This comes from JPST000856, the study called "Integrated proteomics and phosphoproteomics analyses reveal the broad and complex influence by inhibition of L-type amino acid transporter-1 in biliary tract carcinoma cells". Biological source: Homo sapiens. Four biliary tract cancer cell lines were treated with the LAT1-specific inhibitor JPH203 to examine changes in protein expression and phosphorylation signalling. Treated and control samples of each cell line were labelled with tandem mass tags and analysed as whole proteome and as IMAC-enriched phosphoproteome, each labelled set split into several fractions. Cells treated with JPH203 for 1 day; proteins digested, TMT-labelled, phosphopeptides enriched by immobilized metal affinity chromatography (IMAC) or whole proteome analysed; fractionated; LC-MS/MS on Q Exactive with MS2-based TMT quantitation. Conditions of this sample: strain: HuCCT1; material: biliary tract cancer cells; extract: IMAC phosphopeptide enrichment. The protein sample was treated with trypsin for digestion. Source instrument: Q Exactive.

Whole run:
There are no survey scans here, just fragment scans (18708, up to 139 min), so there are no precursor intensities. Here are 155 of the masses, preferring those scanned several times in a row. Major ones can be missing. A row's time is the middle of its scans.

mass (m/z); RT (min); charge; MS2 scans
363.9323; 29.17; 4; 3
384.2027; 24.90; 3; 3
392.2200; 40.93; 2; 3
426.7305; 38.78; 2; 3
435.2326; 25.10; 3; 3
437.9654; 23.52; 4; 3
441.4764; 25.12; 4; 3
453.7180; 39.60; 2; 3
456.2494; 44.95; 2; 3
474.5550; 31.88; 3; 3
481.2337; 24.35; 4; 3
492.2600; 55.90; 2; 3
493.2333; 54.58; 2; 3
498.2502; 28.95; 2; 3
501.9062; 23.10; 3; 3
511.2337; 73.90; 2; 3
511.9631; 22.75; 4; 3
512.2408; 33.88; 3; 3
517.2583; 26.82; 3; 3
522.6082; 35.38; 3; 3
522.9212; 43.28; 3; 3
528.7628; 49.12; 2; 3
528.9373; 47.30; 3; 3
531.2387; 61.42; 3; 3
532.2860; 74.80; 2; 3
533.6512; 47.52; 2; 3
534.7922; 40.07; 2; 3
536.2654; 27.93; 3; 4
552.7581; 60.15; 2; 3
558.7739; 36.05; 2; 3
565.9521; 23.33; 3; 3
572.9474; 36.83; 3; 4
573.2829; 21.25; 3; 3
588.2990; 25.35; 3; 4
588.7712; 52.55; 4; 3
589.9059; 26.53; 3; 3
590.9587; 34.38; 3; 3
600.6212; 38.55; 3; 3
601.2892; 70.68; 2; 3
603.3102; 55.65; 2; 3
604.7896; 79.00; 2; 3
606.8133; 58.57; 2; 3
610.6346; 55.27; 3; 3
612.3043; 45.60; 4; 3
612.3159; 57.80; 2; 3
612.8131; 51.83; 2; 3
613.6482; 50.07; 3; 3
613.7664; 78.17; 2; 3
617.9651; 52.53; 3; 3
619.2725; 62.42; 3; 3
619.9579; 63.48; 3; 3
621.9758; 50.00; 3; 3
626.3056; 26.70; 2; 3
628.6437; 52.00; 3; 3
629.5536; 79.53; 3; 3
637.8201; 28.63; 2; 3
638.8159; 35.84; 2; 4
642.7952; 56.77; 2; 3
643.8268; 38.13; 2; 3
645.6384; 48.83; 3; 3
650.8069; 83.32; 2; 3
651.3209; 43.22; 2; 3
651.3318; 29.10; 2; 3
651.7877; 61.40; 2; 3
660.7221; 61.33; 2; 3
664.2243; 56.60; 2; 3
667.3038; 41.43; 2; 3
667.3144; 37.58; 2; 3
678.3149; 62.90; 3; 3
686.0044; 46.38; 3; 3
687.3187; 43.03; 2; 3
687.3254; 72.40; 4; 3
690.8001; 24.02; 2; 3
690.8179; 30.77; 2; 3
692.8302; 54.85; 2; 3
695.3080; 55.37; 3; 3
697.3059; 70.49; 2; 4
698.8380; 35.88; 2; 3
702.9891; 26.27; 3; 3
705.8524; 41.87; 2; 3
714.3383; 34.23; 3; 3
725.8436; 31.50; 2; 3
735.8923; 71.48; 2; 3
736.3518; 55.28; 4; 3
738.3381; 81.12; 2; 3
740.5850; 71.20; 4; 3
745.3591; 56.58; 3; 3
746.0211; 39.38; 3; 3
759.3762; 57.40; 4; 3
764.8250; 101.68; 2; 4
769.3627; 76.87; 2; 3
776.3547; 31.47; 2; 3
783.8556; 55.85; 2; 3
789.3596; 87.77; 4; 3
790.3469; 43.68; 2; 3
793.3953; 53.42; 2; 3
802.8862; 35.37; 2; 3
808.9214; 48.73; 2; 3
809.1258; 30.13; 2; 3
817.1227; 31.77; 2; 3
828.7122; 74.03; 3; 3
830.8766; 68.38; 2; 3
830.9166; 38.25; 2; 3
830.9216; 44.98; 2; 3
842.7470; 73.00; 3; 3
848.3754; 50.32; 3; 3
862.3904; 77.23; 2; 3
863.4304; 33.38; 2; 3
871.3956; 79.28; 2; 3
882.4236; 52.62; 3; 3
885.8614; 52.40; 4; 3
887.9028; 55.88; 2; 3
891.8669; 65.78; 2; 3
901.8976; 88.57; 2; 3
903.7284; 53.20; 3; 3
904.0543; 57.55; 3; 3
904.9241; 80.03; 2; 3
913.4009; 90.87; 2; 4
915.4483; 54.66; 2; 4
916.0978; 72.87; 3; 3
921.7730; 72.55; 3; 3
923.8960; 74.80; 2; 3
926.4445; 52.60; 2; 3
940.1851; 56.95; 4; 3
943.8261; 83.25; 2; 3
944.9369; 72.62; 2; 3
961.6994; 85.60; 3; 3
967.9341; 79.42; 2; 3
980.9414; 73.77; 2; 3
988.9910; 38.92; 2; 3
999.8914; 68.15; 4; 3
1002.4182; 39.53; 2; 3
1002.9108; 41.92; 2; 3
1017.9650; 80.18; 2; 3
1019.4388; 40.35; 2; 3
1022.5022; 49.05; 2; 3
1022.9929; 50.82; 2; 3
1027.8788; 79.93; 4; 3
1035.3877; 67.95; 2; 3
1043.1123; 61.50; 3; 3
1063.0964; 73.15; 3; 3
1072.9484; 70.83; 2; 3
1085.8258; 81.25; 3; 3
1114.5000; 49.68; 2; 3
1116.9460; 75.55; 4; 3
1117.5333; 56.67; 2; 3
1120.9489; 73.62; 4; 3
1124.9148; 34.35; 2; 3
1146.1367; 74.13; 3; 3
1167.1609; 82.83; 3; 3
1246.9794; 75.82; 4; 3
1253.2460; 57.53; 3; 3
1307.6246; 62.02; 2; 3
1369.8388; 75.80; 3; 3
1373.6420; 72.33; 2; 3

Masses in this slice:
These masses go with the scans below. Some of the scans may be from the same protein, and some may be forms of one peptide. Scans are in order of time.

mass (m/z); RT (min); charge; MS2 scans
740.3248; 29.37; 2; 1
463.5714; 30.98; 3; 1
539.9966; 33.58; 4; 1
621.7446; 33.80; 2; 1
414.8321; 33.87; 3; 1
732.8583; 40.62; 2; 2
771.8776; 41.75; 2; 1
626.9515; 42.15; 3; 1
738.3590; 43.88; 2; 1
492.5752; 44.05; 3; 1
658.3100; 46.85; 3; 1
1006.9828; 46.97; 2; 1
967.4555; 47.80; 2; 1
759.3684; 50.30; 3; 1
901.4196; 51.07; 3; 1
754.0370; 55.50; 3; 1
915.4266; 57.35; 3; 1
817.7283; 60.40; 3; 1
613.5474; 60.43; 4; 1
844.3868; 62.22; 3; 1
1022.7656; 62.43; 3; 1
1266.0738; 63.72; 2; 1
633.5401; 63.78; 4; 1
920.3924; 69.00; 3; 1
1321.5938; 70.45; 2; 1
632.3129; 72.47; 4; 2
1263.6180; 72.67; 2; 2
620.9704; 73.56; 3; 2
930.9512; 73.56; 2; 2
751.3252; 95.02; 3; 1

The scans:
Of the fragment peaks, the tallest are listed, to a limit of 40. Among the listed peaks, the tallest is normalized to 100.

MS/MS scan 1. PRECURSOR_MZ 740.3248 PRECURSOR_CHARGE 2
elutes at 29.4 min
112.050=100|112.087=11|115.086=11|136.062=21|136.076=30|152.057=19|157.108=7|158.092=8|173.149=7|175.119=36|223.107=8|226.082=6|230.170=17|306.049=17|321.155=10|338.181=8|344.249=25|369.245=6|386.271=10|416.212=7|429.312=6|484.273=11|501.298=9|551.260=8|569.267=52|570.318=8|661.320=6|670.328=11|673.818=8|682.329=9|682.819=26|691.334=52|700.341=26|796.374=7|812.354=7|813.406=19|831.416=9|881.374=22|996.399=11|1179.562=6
Assignment: [+229.1629]-RDS[+79.9663]QDGSSYR
Est. probability: 0.98
Labelled peaks: 175.119 -> y1, 338.181 -> y2, 569.267 -> y5, 812.354 -> y7, 386.271 -> b1, 501.298 -> b2, 157.108 -> y1-18, 158.092 -> y1-17, 321.155 -> y2-17, 551.260 -> y5-18, 881.374 -> y8-98, 996.399 -> y9-98, 484.273 -> b2-17, 570.318 -> b3-98, 813.406 -> b5-98, 691.334 -> p-98^2, 112.087 -> imm R-17, 136.076 -> imm Y, 230.170 -> tag ion

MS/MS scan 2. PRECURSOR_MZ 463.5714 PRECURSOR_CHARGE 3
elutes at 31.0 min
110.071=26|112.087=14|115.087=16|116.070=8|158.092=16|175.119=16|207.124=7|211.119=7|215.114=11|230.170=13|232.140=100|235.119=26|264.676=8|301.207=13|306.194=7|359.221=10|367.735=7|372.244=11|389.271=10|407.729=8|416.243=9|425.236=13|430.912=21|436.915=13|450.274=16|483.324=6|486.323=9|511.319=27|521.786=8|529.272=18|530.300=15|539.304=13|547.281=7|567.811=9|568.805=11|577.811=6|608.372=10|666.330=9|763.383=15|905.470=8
Assignment: unknown

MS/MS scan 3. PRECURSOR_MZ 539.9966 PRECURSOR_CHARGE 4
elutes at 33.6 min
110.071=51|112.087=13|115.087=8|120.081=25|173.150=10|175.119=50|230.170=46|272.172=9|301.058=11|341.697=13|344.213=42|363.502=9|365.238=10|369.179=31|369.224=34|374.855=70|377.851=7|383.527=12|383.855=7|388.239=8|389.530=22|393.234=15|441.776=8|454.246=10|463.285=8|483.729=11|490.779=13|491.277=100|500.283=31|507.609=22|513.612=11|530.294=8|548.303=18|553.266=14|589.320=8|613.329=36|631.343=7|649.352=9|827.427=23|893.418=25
Assignment: [+229.1629]-NFGTEN[+0.9840]HRENT[+79.9663]SRER
Est. probability: 0.40
Other contenders: [+229.1629]-NFGTENHRENTS[+79.9663]RER at M+1 (0.15); [+229.1629]-NFGTENHRENT[+79.9663]SRER at M+1 (0.10)
Labelled peaks (top candidate): 175.119 -> y1, 344.213 -> b1, 491.277 -> b2, 548.303 -> b3, 649.352 -> b4, 893.418 -> b6, 530.294 -> b3-18, 631.343 -> b4-18, 463.285 -> a2, 110.071 -> imm H, 112.087 -> imm R-17, 120.081 -> imm F, 230.170 -> tag ion

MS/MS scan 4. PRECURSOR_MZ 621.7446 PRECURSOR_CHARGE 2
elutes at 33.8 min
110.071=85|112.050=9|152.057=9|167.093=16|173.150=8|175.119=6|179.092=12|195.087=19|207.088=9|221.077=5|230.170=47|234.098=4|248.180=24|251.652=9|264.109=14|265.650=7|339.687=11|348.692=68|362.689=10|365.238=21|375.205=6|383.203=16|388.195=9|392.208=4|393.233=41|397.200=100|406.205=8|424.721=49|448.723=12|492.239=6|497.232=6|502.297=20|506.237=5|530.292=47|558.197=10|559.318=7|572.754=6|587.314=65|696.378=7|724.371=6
Assignment: [+229.1629]-YHGHS[+79.9663]MSD
Est. probability: 0.90
Other contenders: [+229.1629]-YHGHSMS[+79.9663]D (0.10)
These differ only in where the modification sits.
Labelled peaks (top candidate): 221.077 -> y2, 393.233 -> b1, 530.292 -> b2, 587.314 -> b3, 724.371 -> b4, 362.689 -> b4^2, 558.197 -> y5-98, 397.200 -> b5-98^2, 506.237 -> b7-98^2, 365.238 -> a1, 502.297 -> a2, 559.318 -> a3, 696.378 -> a4, 572.754 -> p-98^2, 167.093 -> internal-HG-28, 195.087 -> internal-HG, 110.071 -> imm H, 230.170 -> tag ion

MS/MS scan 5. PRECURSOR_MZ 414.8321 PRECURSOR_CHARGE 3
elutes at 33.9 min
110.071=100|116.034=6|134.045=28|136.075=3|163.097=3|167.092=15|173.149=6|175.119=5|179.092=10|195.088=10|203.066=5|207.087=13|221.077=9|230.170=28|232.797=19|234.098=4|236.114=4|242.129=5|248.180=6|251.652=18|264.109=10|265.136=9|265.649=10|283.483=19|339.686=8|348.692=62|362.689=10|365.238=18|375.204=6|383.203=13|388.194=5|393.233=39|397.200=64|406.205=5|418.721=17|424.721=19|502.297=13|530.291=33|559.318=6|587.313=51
The same neutral mass as scan 4, at another charge and at about the same time. Recurring here: scan 4's b1, b2, b3, b4^2 and y2.
Assignment: [+229.1629]-YHGHS[+79.9663]MSD
Est. probability: 0.85
Other contenders: [+229.1629]-YHGHSMS[+79.9663]D (0.10)
These differ only in where the modification sits.
Labelled peaks (top candidate): 134.045 -> y1, 221.077 -> y2, 393.233 -> b1, 530.291 -> b2, 265.649 -> b2^2, 587.313 -> b3, 362.689 -> b4^2, 116.034 -> y1-18, 203.066 -> y2-18, 397.200 -> b5-98^2, 365.238 -> a1, 502.297 -> a2, 559.318 -> a3, 167.092 -> internal-HG-28, 195.088 -> internal-HG, 110.071 -> imm H, 136.075 -> imm Y, 230.170 -> tag ion

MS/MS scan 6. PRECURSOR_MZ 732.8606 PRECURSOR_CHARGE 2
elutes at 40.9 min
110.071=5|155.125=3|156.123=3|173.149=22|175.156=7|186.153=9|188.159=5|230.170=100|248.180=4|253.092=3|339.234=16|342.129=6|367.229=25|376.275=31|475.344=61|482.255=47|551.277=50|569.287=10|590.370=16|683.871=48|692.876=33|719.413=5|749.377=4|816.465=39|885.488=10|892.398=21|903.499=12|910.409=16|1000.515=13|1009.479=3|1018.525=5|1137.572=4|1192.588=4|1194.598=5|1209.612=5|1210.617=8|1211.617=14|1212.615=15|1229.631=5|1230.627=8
Assignment: [+229.1629]-HDS[+79.9663]PEDVK[+229.1629]
Est. probability: 0.99
Labelled peaks: 376.275 -> y1, 475.344 -> y2, 590.370 -> y3, 719.413 -> y4, 816.465 -> y5, 367.229 -> b1, 482.255 -> b2, 885.488 -> y6-98, 1000.515 -> y7-98, 551.277 -> b3-98, 892.398 -> b6-98, 339.234 -> a1, 683.871 -> p-98^2, 342.129 -> internal-PED, 110.071 -> imm H, 230.170 -> tag ion

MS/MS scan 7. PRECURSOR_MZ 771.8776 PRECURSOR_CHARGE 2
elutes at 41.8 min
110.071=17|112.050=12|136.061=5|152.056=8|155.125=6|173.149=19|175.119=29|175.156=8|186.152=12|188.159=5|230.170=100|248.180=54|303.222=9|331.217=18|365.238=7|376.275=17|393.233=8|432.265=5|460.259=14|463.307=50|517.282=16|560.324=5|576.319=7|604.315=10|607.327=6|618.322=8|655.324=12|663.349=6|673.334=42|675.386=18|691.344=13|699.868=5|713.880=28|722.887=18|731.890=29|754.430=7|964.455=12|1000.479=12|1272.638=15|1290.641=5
Assignment: [+229.1629]-TEGSS[+79.9663]PPDSK[+229.1629]
Est. probability: 0.95
Labelled peaks: 376.275 -> y1, 463.307 -> y2, 675.386 -> y4, 331.217 -> b1, 460.259 -> b2, 517.282 -> b3, 604.315 -> b4, 560.324 -> y3-18, 754.430 -> y5-18, 673.334 -> b5-98, 303.222 -> a1, 432.265 -> a2, 576.319 -> a4, 722.887 -> p-98^2, 230.170 -> tag ion

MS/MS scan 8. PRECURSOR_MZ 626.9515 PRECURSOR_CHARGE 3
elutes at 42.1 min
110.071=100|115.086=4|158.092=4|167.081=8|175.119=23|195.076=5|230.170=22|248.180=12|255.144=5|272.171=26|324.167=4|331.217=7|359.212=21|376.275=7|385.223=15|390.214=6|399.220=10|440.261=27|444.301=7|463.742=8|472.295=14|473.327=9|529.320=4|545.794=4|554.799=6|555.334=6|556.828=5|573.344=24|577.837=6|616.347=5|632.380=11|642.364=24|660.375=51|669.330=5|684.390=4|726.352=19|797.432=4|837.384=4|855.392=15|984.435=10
Assignment: [+229.1629]-EITSHEEGGGDVS[+79.9663]PR
Est. probability: 0.99
Labelled peaks: 175.119 -> y1, 272.171 -> y2, 359.212 -> b1, 472.295 -> b2, 573.344 -> b3, 660.375 -> b4, 797.432 -> b5, 399.220 -> b5^2, 463.742 -> b6^2, 158.092 -> y1-17, 255.144 -> y2-17, 440.261 -> y4-98, 669.330 -> y7-98, 726.352 -> y8-98, 855.392 -> y9-98, 984.435 -> y10-98, 555.334 -> b3-18, 642.364 -> b4-18, 390.214 -> b5-18^2, 331.217 -> a1, 444.301 -> a2, 632.380 -> a4, 110.071 -> imm H, 230.170 -> tag ion

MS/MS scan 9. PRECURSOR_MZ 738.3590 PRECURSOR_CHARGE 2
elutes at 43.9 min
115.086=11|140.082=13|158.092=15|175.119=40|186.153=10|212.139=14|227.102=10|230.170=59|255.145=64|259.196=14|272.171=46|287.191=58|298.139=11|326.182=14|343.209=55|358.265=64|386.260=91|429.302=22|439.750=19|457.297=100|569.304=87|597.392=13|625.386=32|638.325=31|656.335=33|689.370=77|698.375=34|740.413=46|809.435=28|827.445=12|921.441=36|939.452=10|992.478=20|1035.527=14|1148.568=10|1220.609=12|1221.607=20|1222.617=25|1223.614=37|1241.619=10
Assignment: [+229.1629]-GVAPADS[+79.9663]PEAPR
Est. probability: 0.99
Labelled peaks: 175.119 -> y1, 272.171 -> y2, 343.209 -> y3, 569.304 -> y5, 287.191 -> b1, 386.260 -> b2, 457.297 -> b3, 625.386 -> b5, 740.413 -> b6, 158.092 -> y1-17, 255.145 -> y2-17, 326.182 -> y3-17, 638.325 -> y6-98, 921.441 -> y9-98, 992.478 -> y10-98, 809.435 -> b7-98, 1035.527 -> b9-98, 259.196 -> a1, 358.265 -> a2, 429.302 -> a3, 597.392 -> a5, 689.370 -> p-98^2, 227.102 -> internal-PE, 298.139 -> internal-PEA, 230.170 -> tag ion

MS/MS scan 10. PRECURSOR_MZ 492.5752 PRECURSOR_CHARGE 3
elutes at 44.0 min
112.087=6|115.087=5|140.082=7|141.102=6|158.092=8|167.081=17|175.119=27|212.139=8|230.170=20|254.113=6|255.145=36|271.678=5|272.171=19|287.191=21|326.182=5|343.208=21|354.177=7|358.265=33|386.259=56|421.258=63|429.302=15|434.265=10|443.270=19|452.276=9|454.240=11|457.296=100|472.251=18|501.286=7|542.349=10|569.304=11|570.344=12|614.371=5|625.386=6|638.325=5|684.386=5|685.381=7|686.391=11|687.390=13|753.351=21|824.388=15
Same neutral mass as scan 9, at another charge and at about the same time. Recurring here: that scan's b1, b2, b3, b5, y1, y2, y3 and y5.
Assignment: [+229.1629]-GVAPADS[+79.9663]PEAPR
Est. probability: 0.99
Labelled peaks: 175.119 -> y1, 272.171 -> y2, 343.208 -> y3, 472.251 -> y4, 569.304 -> y5, 287.191 -> b1, 386.259 -> b2, 457.296 -> b3, 625.386 -> b5, 158.092 -> y1-17, 255.145 -> y2-17, 326.182 -> y3-17, 454.240 -> y4-18, 638.325 -> y6-98, 753.351 -> y7-98, 824.388 -> y8-98, 358.265 -> a2, 429.302 -> a3, 112.087 -> imm R-17, 230.170 -> tag ion

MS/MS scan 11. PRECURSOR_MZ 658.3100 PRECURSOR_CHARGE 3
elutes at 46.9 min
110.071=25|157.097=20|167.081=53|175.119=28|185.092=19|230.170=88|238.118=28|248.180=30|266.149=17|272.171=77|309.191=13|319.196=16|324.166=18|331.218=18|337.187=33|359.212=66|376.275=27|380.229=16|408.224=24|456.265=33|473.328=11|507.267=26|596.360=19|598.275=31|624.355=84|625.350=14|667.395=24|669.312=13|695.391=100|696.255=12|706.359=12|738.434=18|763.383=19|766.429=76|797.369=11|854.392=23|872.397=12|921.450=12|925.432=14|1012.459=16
Assignment: [+229.1629]-EPPAAAPSAGGAAPC[+57.0215]S[+79.9663]PR
Est. probability: 0.99
Labelled peaks: 175.119 -> y1, 272.171 -> y2, 696.255 -> y5, 359.212 -> b1, 456.265 -> b2, 624.355 -> b4, 695.391 -> b5, 766.429 -> b6, 598.275 -> y5-98, 669.312 -> y6-98, 797.369 -> y8-98, 854.392 -> y9-98, 925.432 -> y10-98, 1012.459 -> y11-98, 331.218 -> a1, 596.360 -> a4, 667.395 -> a5, 738.434 -> a6, 157.097 -> internal-PS-28, 167.081 -> internal-PS-18, 185.092 -> internal-PS, 266.149 -> internal-PPA, 337.187 -> internal-PPAA, 408.224 -> internal-PPAAA, 230.170 -> tag ion

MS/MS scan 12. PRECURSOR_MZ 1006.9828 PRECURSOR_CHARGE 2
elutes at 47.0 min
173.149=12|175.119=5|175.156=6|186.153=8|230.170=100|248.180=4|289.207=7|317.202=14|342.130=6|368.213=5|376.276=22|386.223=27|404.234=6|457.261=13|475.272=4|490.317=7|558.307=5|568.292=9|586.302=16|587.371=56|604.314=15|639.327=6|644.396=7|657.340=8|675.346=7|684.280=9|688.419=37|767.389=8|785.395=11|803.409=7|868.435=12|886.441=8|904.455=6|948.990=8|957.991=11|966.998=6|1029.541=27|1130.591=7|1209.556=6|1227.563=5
Assignment: [+229.1629]-SSAEAQT[+79.9663]PEDTPNK[+229.1629]
Est. probability: 0.98
Labelled peaks: 376.276 -> y1, 490.317 -> y2, 587.371 -> y3, 688.419 -> y4, 1029.541 -> y7, 317.202 -> b1, 404.234 -> b2, 475.272 -> b3, 604.314 -> b4, 675.346 -> b5, 803.409 -> b6, 386.223 -> b2-18, 457.261 -> b3-18, 586.302 -> b4-18, 657.340 -> b5-18, 785.395 -> b6-18, 886.441 -> b7-98, 1227.563 -> b10-98, 289.207 -> a1, 957.991 -> p-98^2, 342.130 -> internal-PED, 230.170 -> tag ion

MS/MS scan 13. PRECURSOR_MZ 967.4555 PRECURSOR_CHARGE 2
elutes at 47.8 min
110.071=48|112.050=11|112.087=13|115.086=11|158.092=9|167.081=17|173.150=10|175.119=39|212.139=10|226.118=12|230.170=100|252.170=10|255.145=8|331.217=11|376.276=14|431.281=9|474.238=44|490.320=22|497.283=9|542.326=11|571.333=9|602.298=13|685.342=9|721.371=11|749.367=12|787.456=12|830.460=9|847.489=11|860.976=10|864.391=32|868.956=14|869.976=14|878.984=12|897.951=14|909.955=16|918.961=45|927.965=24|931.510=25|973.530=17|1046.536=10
Assignment: [+229.1629]-EDQFNGS[+79.9663]PPRPQPR
Est. probability: 0.99
Labelled peaks: 175.119 -> y1, 497.283 -> y4, 847.489 -> y7, 474.238 -> b2, 602.298 -> b3, 749.367 -> b4, 158.092 -> y1-17, 255.145 -> y2-17, 830.460 -> y7-17, 973.530 -> y9-98, 331.217 -> a1, 721.371 -> a4, 112.087 -> imm R-17, 230.170 -> tag ion

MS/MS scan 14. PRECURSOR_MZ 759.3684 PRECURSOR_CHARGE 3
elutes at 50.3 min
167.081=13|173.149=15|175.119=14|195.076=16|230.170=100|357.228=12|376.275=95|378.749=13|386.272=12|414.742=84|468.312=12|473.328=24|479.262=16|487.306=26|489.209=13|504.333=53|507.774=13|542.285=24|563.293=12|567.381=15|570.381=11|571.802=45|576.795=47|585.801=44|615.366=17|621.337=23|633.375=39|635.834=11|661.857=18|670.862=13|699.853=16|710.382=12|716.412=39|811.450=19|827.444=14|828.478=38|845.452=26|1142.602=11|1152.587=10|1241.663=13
Assignment: [+229.1629]-RVVEDEGS[+79.9663]SVEM[+15.9949]EQK[+229.1629]
Est. probability: 0.85
Other contenders: [+229.1629]-RVVEDEGSS[+79.9663]VEM[+15.9949]EQK[+229.1629] (0.15)
These differ only in where the modification sits.
Labelled peaks (top candidate): 376.275 -> y1, 504.333 -> y2, 633.375 -> y3, 386.272 -> b1, 357.228 -> b4^2, 828.478 -> b5, 414.742 -> b5^2, 479.262 -> b6^2, 507.774 -> b7^2, 487.306 -> y2-17, 615.366 -> y3-18, 716.412 -> y4-64, 845.452 -> y5-64, 468.312 -> b2-17, 567.381 -> b3-17, 811.450 -> b5-17, 542.285 -> b8-98^2, 585.801 -> b9-98^2, 699.853 -> b11-98^2, 230.170 -> tag ion

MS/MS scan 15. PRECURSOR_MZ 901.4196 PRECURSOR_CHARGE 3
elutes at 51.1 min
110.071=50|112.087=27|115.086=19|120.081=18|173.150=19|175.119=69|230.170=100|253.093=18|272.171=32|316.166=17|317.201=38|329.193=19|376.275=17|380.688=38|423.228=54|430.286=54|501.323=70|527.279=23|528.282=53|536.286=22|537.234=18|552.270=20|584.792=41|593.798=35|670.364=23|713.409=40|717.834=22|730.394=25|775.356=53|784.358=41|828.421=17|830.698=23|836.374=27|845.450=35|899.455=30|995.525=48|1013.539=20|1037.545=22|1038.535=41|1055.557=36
Assignment: [+229.1629]-SLAPDRS[+79.9663]DDEHDPLDNTSRPR
Est. probability: 0.99
Labelled peaks: 175.119 -> y1, 272.171 -> y2, 730.394 -> y6, 1055.557 -> y9, 528.282 -> y9^2, 317.201 -> b1, 430.286 -> b2, 501.323 -> b3, 1037.545 -> y9-18, 1038.535 -> y9-17, 527.279 -> b8-98^2, 584.792 -> b9-98^2, 775.356 -> b12-98^2, 253.093 -> internal-HD, 110.071 -> imm H, 112.087 -> imm R-17, 230.170 -> tag ion

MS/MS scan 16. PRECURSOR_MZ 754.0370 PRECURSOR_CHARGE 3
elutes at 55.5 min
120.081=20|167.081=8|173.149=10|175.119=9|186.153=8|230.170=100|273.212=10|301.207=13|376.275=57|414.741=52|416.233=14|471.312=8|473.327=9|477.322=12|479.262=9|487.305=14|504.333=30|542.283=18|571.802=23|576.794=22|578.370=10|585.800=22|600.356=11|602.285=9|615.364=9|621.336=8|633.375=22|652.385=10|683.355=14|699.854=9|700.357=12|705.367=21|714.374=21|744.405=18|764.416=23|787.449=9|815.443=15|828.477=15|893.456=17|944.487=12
Relative to scan 14, the neutral mass is about 15.99 Da lighter. The peaks in common include that scan's b5, b5^2, b6^2, y1, y2 and y3.
Assignment: [+229.1629]-RVVEDEGS[+79.9663]SVEMEQK[+229.1629]
Est. probability: 0.90
Other contenders: [+229.1629]-RVVEDEGSS[+79.9663]VEMEQK[+229.1629] (0.10)
These differ only in where the modification sits.
Labelled peaks (top candidate): 376.275 -> y1, 504.333 -> y2, 633.375 -> y3, 764.416 -> y4, 893.456 -> y5, 828.477 -> b5, 414.741 -> b5^2, 479.262 -> b6^2, 487.305 -> y2-17, 615.364 -> y3-18, 542.283 -> b8-98^2, 585.800 -> b9-98^2, 699.854 -> b11-98^2, 230.170 -> tag ion, 700.357 -> b11-98^2+i

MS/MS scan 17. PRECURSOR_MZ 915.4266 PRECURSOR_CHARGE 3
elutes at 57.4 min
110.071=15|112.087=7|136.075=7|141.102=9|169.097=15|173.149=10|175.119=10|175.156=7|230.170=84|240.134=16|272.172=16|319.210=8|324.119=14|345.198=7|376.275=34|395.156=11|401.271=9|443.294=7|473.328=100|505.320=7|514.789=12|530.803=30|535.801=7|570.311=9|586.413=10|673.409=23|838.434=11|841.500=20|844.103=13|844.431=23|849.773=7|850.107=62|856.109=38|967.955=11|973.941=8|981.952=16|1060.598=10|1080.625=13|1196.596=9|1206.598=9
Assignment: [+229.1629]-GRTAS[+79.9663]ETRSEGSEY[+79.9663]EEIPK[+229.1629]
Est. probability: 0.20
Other contenders: [+229.1629]-GRTAS[+79.9663]ETRSEGS[+79.9663]EYEEIPK[+229.1629] (0.15); [+229.1629]-GRTAS[+79.9663]ETRS[+79.9663]EGSEYEEIPK[+229.1629] (0.10); [+229.1629]-GRT[+79.9663]ASETRSEGS[+79.9663]EYEEIPK[+229.1629] (0.10)
These differ only in where the modification sits.
Labelled peaks (top candidate): 376.275 -> y1, 473.328 -> y2, 586.413 -> y3, 981.952 -> y14^2, 443.294 -> b2, 535.801 -> b8-98^2, 112.087 -> imm R-17, 136.075 -> imm Y, 230.170 -> tag ion

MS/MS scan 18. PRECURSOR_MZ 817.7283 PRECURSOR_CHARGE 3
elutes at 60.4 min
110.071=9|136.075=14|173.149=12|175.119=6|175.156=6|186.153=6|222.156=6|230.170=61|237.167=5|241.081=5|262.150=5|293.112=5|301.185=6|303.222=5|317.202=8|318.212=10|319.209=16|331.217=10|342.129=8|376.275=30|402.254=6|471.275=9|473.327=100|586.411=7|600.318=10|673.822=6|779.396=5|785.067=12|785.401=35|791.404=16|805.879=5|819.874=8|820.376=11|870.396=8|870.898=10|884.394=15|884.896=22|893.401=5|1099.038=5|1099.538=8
Assignment: [+229.1629]-TAS[+79.9663]ETRSEGSEYEEIPK[+229.1629]
Est. probability: 0.70
Other contenders: [+229.1629]-TASET[+79.9663]RSEGSEYEEIPK[+229.1629] (0.10); [+229.1629]-TASETRSEGS[+79.9663]EYEEIPK[+229.1629] (0.10); [+229.1629]-TASETRS[+79.9663]EGSEYEEIPK[+229.1629] (0.10)
These differ only in where the modification sits.
Labelled peaks (top candidate): 376.275 -> y1, 473.327 -> y2, 237.167 -> y2^2, 586.411 -> y3, 331.217 -> b1, 402.254 -> b2, 471.275 -> b3-98, 600.318 -> b4-98, 673.822 -> b11-98^2, 819.874 -> b13-98^2, 884.394 -> b14-98^2, 303.222 -> a1, 785.067 -> p-98^3, 293.112 -> internal-EY, 136.075 -> imm Y, 230.170 -> tag ion, 820.376 -> b13-98^2+i, 884.896 -> b14-98^2+i

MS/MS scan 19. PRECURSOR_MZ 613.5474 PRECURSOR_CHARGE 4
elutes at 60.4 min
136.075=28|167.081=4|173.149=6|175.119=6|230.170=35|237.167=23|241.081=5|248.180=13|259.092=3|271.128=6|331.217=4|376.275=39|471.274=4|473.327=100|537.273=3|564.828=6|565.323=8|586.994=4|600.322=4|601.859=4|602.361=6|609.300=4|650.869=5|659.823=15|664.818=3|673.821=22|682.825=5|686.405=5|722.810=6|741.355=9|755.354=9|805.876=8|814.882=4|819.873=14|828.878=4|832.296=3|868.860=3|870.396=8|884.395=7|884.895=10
Assignment: [+229.1629]-TAS[+79.9663]ETRSEGSEYEEIPK[+229.1629]
Est. probability: 0.65
Other contenders: [+229.1629]-TASETRS[+79.9663]EGSEYEEIPK[+229.1629] (0.15); [+229.1629]-TASET[+79.9663]RSEGSEYEEIPK[+229.1629] (0.10)
These differ only in where the modification sits.
Labelled peaks (top candidate): 376.275 -> y1, 473.327 -> y2, 237.167 -> y2^2, 331.217 -> b1, 722.810 -> b11^2, 868.860 -> b13^2, 471.274 -> b3-98, 600.322 -> b4-98, 537.273 -> b8-98^2, 673.821 -> b11-98^2, 755.354 -> b12-98^2, 819.873 -> b13-98^2, 884.395 -> b14-98^2, 241.081 -> internal-EE-18, 259.092 -> internal-EE, 136.075 -> imm Y, 230.170 -> tag ion, 884.895 -> b14-98^2+i

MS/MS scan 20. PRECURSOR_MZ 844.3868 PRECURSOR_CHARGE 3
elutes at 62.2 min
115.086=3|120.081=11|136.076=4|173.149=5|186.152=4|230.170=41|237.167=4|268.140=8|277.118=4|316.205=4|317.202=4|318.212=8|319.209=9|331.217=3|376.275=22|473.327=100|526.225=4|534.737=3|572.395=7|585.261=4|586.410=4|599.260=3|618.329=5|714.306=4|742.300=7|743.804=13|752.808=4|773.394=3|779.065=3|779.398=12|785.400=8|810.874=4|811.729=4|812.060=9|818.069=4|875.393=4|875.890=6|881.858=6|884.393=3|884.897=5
Assignment: [+229.1629]-TASETRSEGS[+79.9663]EY[+79.9663]EEIPK[+229.1629]
Est. probability: 0.25
Other contenders: [+229.1629]-TASETRS[+79.9663]EGSEY[+79.9663]EEIPK[+229.1629] (0.20); [+229.1629]-TASETRS[+79.9663]EGS[+79.9663]EYEEIPK[+229.1629] (0.15); [+229.1629]-TASET[+79.9663]RSEGSEY[+79.9663]EEIPK[+229.1629] (0.10)
These differ only in where the modification sits.
Labelled peaks (top candidate): 376.275 -> y1, 473.327 -> y2, 237.167 -> y2^2, 586.410 -> y3, 331.217 -> b1, 618.329 -> b4, 811.729 -> p-98^3, 136.076 -> imm Y, 230.170 -> tag ion, 812.060 -> p-98^3+i

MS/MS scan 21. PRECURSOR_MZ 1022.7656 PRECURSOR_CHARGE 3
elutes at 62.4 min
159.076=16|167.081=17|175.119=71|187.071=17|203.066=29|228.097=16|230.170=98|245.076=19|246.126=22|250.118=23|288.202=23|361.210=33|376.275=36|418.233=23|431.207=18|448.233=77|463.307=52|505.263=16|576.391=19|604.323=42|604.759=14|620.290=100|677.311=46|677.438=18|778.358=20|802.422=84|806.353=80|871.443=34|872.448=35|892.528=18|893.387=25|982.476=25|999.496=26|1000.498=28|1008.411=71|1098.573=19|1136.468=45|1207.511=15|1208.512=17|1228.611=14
Assignment: [+229.1629]-MGSDGESDQASGTSSDEVQS[+79.9663]PTGVC[+57.0215]LR
Est. probability: 0.98
Labelled peaks: 175.119 -> y1, 288.202 -> y2, 448.233 -> y3, 604.323 -> y5, 802.422 -> y7, 361.210 -> b1, 418.233 -> b2, 505.263 -> b3, 620.290 -> b4, 677.311 -> b5, 806.353 -> b6, 893.387 -> b7, 1008.411 -> b8, 1136.468 -> b9, 1207.511 -> b10, 431.207 -> y3-17, 871.443 -> y8-98, 999.496 -> y9-98, 1098.573 -> y10-98, 778.358 -> a6, 159.076 -> internal-AS, 187.071 -> internal-GE, 203.066 -> internal-SD, 245.076 -> internal-DE, 230.170 -> tag ion, 872.448 -> y8-98+i, 1000.498 -> y9-98+i, 1208.512 -> b10+i

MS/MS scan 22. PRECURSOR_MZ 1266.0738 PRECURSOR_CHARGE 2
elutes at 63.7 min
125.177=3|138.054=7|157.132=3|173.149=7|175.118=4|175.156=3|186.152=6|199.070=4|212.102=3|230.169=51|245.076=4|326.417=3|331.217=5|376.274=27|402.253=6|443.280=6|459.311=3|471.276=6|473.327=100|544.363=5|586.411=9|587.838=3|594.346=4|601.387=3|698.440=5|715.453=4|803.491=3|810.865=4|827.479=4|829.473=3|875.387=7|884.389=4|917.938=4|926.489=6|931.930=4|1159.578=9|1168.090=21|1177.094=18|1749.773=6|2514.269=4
Assignment: [+229.1629]-TAS[+79.9663]ETRSEGS[+79.9663]EYEEIPK[+229.1629]
Est. probability: 0.25
Other contenders: [+229.1629]-TAS[+79.9663]ETRS[+79.9663]EGSEYEEIPK[+229.1629] (0.20); [+229.1629]-TAS[+79.9663]ETRSEGSEY[+79.9663]EEIPK[+229.1629] (0.15); [+229.1629]-TAS[+79.9663]ET[+79.9663]RSEGSEYEEIPK[+229.1629] (0.10)
These differ only in where the modification sits.
Labelled peaks (top candidate): 376.274 -> y1, 473.327 -> y2, 586.411 -> y3, 715.453 -> y4, 331.217 -> b1, 402.253 -> b2, 471.276 -> b3-98, 230.169 -> tag ion

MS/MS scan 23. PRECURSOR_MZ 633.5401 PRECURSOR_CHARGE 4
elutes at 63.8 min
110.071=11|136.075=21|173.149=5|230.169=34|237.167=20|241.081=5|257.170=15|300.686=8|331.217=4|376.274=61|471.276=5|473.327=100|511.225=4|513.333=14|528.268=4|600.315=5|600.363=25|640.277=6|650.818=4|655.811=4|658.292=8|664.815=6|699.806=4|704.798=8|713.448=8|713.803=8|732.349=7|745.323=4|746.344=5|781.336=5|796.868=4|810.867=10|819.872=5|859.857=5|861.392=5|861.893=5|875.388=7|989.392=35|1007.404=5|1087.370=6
Assignment: [+229.1629]-TAS[+79.9663]ET[+79.9663]RSEGSEYEEIPK[+229.1629]
Est. probability: 0.40
Other contenders: [+229.1629]-TAS[+79.9663]ETRS[+79.9663]EGSEYEEIPK[+229.1629] (0.20); [+229.1629]-TAS[+79.9663]ETRSEGS[+79.9663]EYEEIPK[+229.1629] (0.20); [+229.1629]-T[+79.9663]ASET[+79.9663]RSEGSEYEEIPK[+229.1629] (0.05)
These differ only in where the modification sits.
Labelled peaks (top candidate): 376.274 -> y1, 473.327 -> y2, 237.167 -> y2^2, 331.217 -> b1, 471.276 -> b3-98, 600.315 -> b4-98, 781.336 -> b5-98, 713.803 -> b11-98^2, 859.857 -> b13-98^2, 136.075 -> imm Y, 230.169 -> tag ion

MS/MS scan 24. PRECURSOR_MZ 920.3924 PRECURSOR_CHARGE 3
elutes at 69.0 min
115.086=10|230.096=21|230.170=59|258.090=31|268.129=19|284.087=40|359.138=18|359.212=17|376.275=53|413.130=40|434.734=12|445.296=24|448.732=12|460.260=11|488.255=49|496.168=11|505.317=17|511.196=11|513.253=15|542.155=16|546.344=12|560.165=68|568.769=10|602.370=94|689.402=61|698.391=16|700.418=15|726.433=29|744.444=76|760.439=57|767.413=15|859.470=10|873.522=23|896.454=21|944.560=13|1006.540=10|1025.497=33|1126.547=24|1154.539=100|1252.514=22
Assignment: no confident match

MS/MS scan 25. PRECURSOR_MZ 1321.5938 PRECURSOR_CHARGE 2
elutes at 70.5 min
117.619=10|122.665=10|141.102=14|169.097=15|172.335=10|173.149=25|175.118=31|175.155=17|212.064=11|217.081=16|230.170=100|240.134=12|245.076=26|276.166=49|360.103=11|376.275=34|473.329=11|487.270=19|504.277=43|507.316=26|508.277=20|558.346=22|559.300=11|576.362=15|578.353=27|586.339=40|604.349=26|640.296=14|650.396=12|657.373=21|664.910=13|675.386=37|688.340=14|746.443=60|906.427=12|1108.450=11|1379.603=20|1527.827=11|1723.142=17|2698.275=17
Assignment: [+229.1629]-SSTVAPAQPDGAES[+79.9663]EWTDVETR
Est. probability: 0.50
Other contenders: [+229.1629]-S[+79.9663]STVAPAQPDGAESEWTDVETR (0.20); [+229.1629]-SST[+79.9663]VAPAQPDGAESEWTDVETR (0.10); [+229.1629]-SS[+79.9663]TVAPAQPDGAESEWTDVETR (0.05)
These differ only in where the modification sits.
Labelled peaks (top candidate): 175.118 -> y1, 276.166 -> y2, 504.277 -> y4, 906.427 -> y7, 604.349 -> b4, 675.386 -> b5, 487.270 -> b3-18, 586.339 -> b4-18, 657.373 -> b5-18, 240.134 -> internal-APA, 230.170 -> tag ion

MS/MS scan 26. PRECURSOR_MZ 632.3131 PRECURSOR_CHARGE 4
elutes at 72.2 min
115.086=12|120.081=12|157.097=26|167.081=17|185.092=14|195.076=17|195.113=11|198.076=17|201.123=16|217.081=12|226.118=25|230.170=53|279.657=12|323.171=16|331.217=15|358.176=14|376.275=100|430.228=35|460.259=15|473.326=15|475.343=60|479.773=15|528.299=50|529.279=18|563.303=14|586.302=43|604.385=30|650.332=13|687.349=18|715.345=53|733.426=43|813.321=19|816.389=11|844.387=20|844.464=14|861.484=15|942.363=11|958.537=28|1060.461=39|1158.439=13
Assignment: [+229.1629]-TES[+79.9663]GEETDLISPPQEEVK[+229.1629]
Est. probability: 0.99
Labelled peaks: 376.275 -> y1, 475.343 -> y2, 604.385 -> y3, 733.426 -> y4, 861.484 -> y5, 958.537 -> y6, 479.773 -> y6^2, 528.299 -> y7^2, 331.217 -> b1, 460.259 -> b2, 813.321 -> b5, 942.363 -> b6, 1158.439 -> b8, 844.464 -> y5-17, 563.303 -> y8-17^2, 529.279 -> b3-98, 586.302 -> b4-98, 715.345 -> b5-98, 844.387 -> b6-98, 1060.461 -> b8-98, 157.097 -> internal-SP-28, 167.081 -> internal-SP-18, 185.092 -> internal-SP, 195.113 -> internal-PP, 201.123 -> internal-IS, 217.081 -> internal-TD, 226.118 -> internal-PQ, 323.171 -> internal-PPQ, 230.170 -> tag ion

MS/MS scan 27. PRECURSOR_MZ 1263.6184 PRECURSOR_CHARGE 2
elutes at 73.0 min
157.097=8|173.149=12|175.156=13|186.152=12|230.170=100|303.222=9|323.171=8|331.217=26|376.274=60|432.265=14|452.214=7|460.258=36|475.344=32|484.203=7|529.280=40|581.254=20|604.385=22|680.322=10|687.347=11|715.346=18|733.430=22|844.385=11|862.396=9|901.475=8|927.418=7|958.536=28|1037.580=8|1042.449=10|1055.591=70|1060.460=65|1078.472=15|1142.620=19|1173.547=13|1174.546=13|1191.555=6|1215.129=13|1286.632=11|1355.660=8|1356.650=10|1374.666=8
The same neutral mass as scan 26, in a different charge state. The peaks in common include scan 26's b1, b2, y1, y2, y3, y4 and y6.
Assignment: [+229.1629]-TES[+79.9663]GEETDLISPPQEEVK[+229.1629]
Est. probability: 0.75
Other contenders: [+229.1629]-TESGEET[+79.9663]DLISPPQEEVK[+229.1629] (0.10); [+229.1629]-TESGEETDLIS[+79.9663]PPQEEVK[+229.1629] (0.10)
These differ only in where the modification sits.
Labelled peaks (top candidate): 376.274 -> y1, 475.344 -> y2, 604.385 -> y3, 733.430 -> y4, 958.536 -> y6, 1055.591 -> y7, 1142.620 -> y8, 331.217 -> b1, 460.258 -> b2, 1037.580 -> y7-18, 529.280 -> b3-98, 715.346 -> b5-98, 844.385 -> b6-98, 1060.460 -> b8-98, 1173.547 -> b9-98, 1286.632 -> b10-98, 303.222 -> a1, 432.265 -> a2, 323.171 -> internal-PPQ, 452.214 -> internal-PPQE, 484.203 -> internal-PQEE, 581.254 -> internal-PPQEE, 680.322 -> internal-PPQEEV, 230.170 -> tag ion, 1174.546 -> b9-98+i

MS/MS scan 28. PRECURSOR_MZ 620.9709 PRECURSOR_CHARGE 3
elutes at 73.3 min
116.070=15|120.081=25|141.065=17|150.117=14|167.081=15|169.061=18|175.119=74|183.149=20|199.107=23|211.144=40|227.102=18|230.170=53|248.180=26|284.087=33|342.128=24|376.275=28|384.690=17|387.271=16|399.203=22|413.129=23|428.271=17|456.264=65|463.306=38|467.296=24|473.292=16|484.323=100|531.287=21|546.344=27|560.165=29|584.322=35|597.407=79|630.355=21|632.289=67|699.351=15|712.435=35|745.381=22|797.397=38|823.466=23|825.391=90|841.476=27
Assignment: [+229.1629]-PEQDS[+79.9663]GPEDLPLVR
Est. probability: 0.99
Labelled peaks: 175.119 -> y1, 387.271 -> y3, 484.323 -> y4, 597.407 -> y5, 712.435 -> y6, 841.476 -> y7, 456.264 -> b2, 584.322 -> b3, 699.351 -> b4, 467.296 -> y4-17, 823.466 -> y7-18, 825.391 -> b6-98, 428.271 -> a2, 183.149 -> internal-LP-28, 199.107 -> internal-PE-28, 211.144 -> internal-LP, 227.102 -> internal-PE, 342.128 -> internal-PED, 230.170 -> tag ion

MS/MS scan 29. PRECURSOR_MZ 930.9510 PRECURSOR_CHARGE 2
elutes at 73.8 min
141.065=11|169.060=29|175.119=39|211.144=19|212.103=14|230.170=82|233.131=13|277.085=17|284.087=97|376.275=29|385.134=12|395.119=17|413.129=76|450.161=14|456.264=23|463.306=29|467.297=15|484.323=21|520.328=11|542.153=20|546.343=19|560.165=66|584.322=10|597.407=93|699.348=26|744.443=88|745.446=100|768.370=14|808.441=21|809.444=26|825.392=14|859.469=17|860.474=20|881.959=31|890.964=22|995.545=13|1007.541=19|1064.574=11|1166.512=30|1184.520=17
The same neutral mass as scan 28, in a different charge state. The peaks in common include scan 28's b2, b3, b4, y1, y4 and y5.
Assignment: [+229.1629]-PEQDS[+79.9663]GPEDLPLVR
Est. probability: 0.99
Labelled peaks: 175.119 -> y1, 484.323 -> y4, 597.407 -> y5, 995.545 -> y9, 456.264 -> b2, 584.322 -> b3, 699.348 -> b4, 467.297 -> y4-17, 1064.574 -> y10-98, 768.370 -> b5-98, 825.392 -> b6-98, 1166.512 -> b9-98, 881.959 -> p-98^2, 230.170 -> tag ion

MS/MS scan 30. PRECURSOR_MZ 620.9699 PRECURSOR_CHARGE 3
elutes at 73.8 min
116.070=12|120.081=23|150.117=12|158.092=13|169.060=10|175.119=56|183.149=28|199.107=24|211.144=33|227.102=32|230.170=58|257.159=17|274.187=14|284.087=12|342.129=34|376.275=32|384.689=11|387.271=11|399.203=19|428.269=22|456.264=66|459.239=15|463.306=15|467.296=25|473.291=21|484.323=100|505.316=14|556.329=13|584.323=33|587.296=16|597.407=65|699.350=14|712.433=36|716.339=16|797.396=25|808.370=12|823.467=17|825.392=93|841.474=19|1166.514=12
Same neutral mass as scan 29, at another charge and at about the same time. The peaks in common include that scan's b2, b3, b4, y1, y4 and y5.
Assignment: [+229.1629]-PEQDS[+79.9663]GPEDLPLVR
Est. probability: 0.99
Labelled peaks: 175.119 -> y1, 274.187 -> y2, 387.271 -> y3, 484.323 -> y4, 597.407 -> y5, 712.433 -> y6, 841.474 -> y7, 456.264 -> b2, 584.323 -> b3, 699.350 -> b4, 158.092 -> y1-17, 257.159 -> y2-17, 467.296 -> y4-17, 823.467 -> y7-18, 825.392 -> b6-98, 1166.514 -> b9-98, 428.269 -> a2, 556.329 -> a3, 183.149 -> internal-LP-28, 199.107 -> internal-PE-28, 211.144 -> internal-LP, 227.102 -> internal-PE, 342.129 -> internal-PED, 230.170 -> tag ion

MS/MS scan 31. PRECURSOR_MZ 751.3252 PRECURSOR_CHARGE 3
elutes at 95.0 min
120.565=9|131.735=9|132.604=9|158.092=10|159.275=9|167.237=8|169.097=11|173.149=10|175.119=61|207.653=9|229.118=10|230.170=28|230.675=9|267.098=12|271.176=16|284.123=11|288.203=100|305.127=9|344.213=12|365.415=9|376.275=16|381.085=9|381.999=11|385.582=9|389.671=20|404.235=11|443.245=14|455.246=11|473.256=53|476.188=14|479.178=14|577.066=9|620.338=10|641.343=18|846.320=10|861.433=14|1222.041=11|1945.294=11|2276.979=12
Assignment: unknown

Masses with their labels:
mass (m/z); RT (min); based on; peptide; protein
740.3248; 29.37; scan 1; [+229.1629]-RDS[+79.9663]QDGSSYR; LASP1
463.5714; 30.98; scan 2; not assigned; -
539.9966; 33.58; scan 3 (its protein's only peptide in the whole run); [+229.1629]-NFGTEN[+0.9840]HRENT[+79.9663]SRER (only a guess); RICTOR, if the peptide is right (rests on one peptide)
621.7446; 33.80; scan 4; [+229.1629]-YHGHS[+79.9663]MSD (site uncertain); PDHA1 (or a close relative)
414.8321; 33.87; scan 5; [+229.1629]-YHGHS[+79.9663]MSD (site uncertain); PDHA1 (or a close relative)
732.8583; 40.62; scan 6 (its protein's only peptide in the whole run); [+229.1629]-HDS[+79.9663]PEDVK[+229.1629]; STIP1 (rests on one peptide)
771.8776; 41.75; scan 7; [+229.1629]-TEGSS[+79.9663]PPDSK[+229.1629]; LCOR
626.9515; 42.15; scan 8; [+229.1629]-EITSHEEGGGDVS[+79.9663]PR; LCOR
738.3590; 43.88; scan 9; [+229.1629]-GVAPADS[+79.9663]PEAPR; ANKIB1
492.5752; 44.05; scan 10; [+229.1629]-GVAPADS[+79.9663]PEAPR; ANKIB1
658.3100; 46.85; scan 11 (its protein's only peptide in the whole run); [+229.1629]-EPPAAAPSAGGAAPC[+57.0215]S[+79.9663]PR; SOWAHB (rests on one peptide)
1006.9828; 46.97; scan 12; [+229.1629]-SSAEAQT[+79.9663]PEDTPNK[+229.1629]; TGOLN2
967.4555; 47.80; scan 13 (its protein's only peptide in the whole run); [+229.1629]-EDQFNGS[+79.9663]PPRPQPR; VIRMA (rests on one peptide)
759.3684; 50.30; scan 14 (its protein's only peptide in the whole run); [+229.1629]-RVVEDEGS[+79.9663]SVEM[+15.9949]EQK[+229.1629] (site uncertain); CCDC82 (rests on one peptide)
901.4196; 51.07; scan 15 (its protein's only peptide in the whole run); [+229.1629]-SLAPDRS[+79.9663]DDEHDPLDNTSRPR; MYO18A (rests on one peptide)
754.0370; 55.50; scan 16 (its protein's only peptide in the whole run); [+229.1629]-RVVEDEGS[+79.9663]SVEMEQK[+229.1629] (site uncertain); CCDC82 (rests on one peptide)
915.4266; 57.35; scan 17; [+229.1629]-GRTAS[+79.9663]ETRSEGSEY[+79.9663]EEIPK[+229.1629] (only a guess); PRRC2A, if the peptide is right
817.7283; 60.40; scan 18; [+229.1629]-TAS[+79.9663]ETRSEGSEYEEIPK[+229.1629] (site uncertain); PRRC2A
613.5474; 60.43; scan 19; [+229.1629]-TAS[+79.9663]ETRSEGSEYEEIPK[+229.1629] (site uncertain); PRRC2A
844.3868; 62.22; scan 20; [+229.1629]-TASETRSEGS[+79.9663]EY[+79.9663]EEIPK[+229.1629] (only a guess); PRRC2A, if the peptide is right
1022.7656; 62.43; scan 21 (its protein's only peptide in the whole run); [+229.1629]-MGSDGESDQASGTSSDEVQS[+79.9663]PTGVC[+57.0215]LR; CDK17 (rests on one peptide)
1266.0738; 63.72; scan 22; [+229.1629]-TAS[+79.9663]ETRSEGS[+79.9663]EYEEIPK[+229.1629] (only a guess); PRRC2A, if the peptide is right
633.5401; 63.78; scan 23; [+229.1629]-TAS[+79.9663]ET[+79.9663]RSEGSEYEEIPK[+229.1629] (only a guess); PRRC2A, if the peptide is right
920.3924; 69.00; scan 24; not assigned; -
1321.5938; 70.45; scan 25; [+229.1629]-SSTVAPAQPDGAES[+79.9663]EWTDVETR (site uncertain); KIF23
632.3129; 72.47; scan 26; [+229.1629]-TES[+79.9663]GEETDLISPPQEEVK[+229.1629]; TGOLN2
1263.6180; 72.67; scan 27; [+229.1629]-TES[+79.9663]GEETDLISPPQEEVK[+229.1629] (site uncertain); TGOLN2
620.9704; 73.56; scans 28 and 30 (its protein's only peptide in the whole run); [+229.1629]-PEQDS[+79.9663]GPEDLPLVR; RB1 (rests on one peptide)
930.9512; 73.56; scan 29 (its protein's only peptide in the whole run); [+229.1629]-PEQDS[+79.9663]GPEDLPLVR; RB1 (rests on one peptide)
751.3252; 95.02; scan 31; not assigned; -

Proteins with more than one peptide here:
- Scans 7 and 8: 2 peptides of Isoform 3 of Ligand-dependent corepressor (LCOR, Q96JN0-3). These scans cover residues 571-585 and 1402-1411 of its 1557 residues.
- Scans 12, 26 and 27: 2 peptides of Trans-Golgi network integral membrane protein 2 (TGOLN2, O43493). These scans cover residues 70-83 and 296-313 of its 437 residues.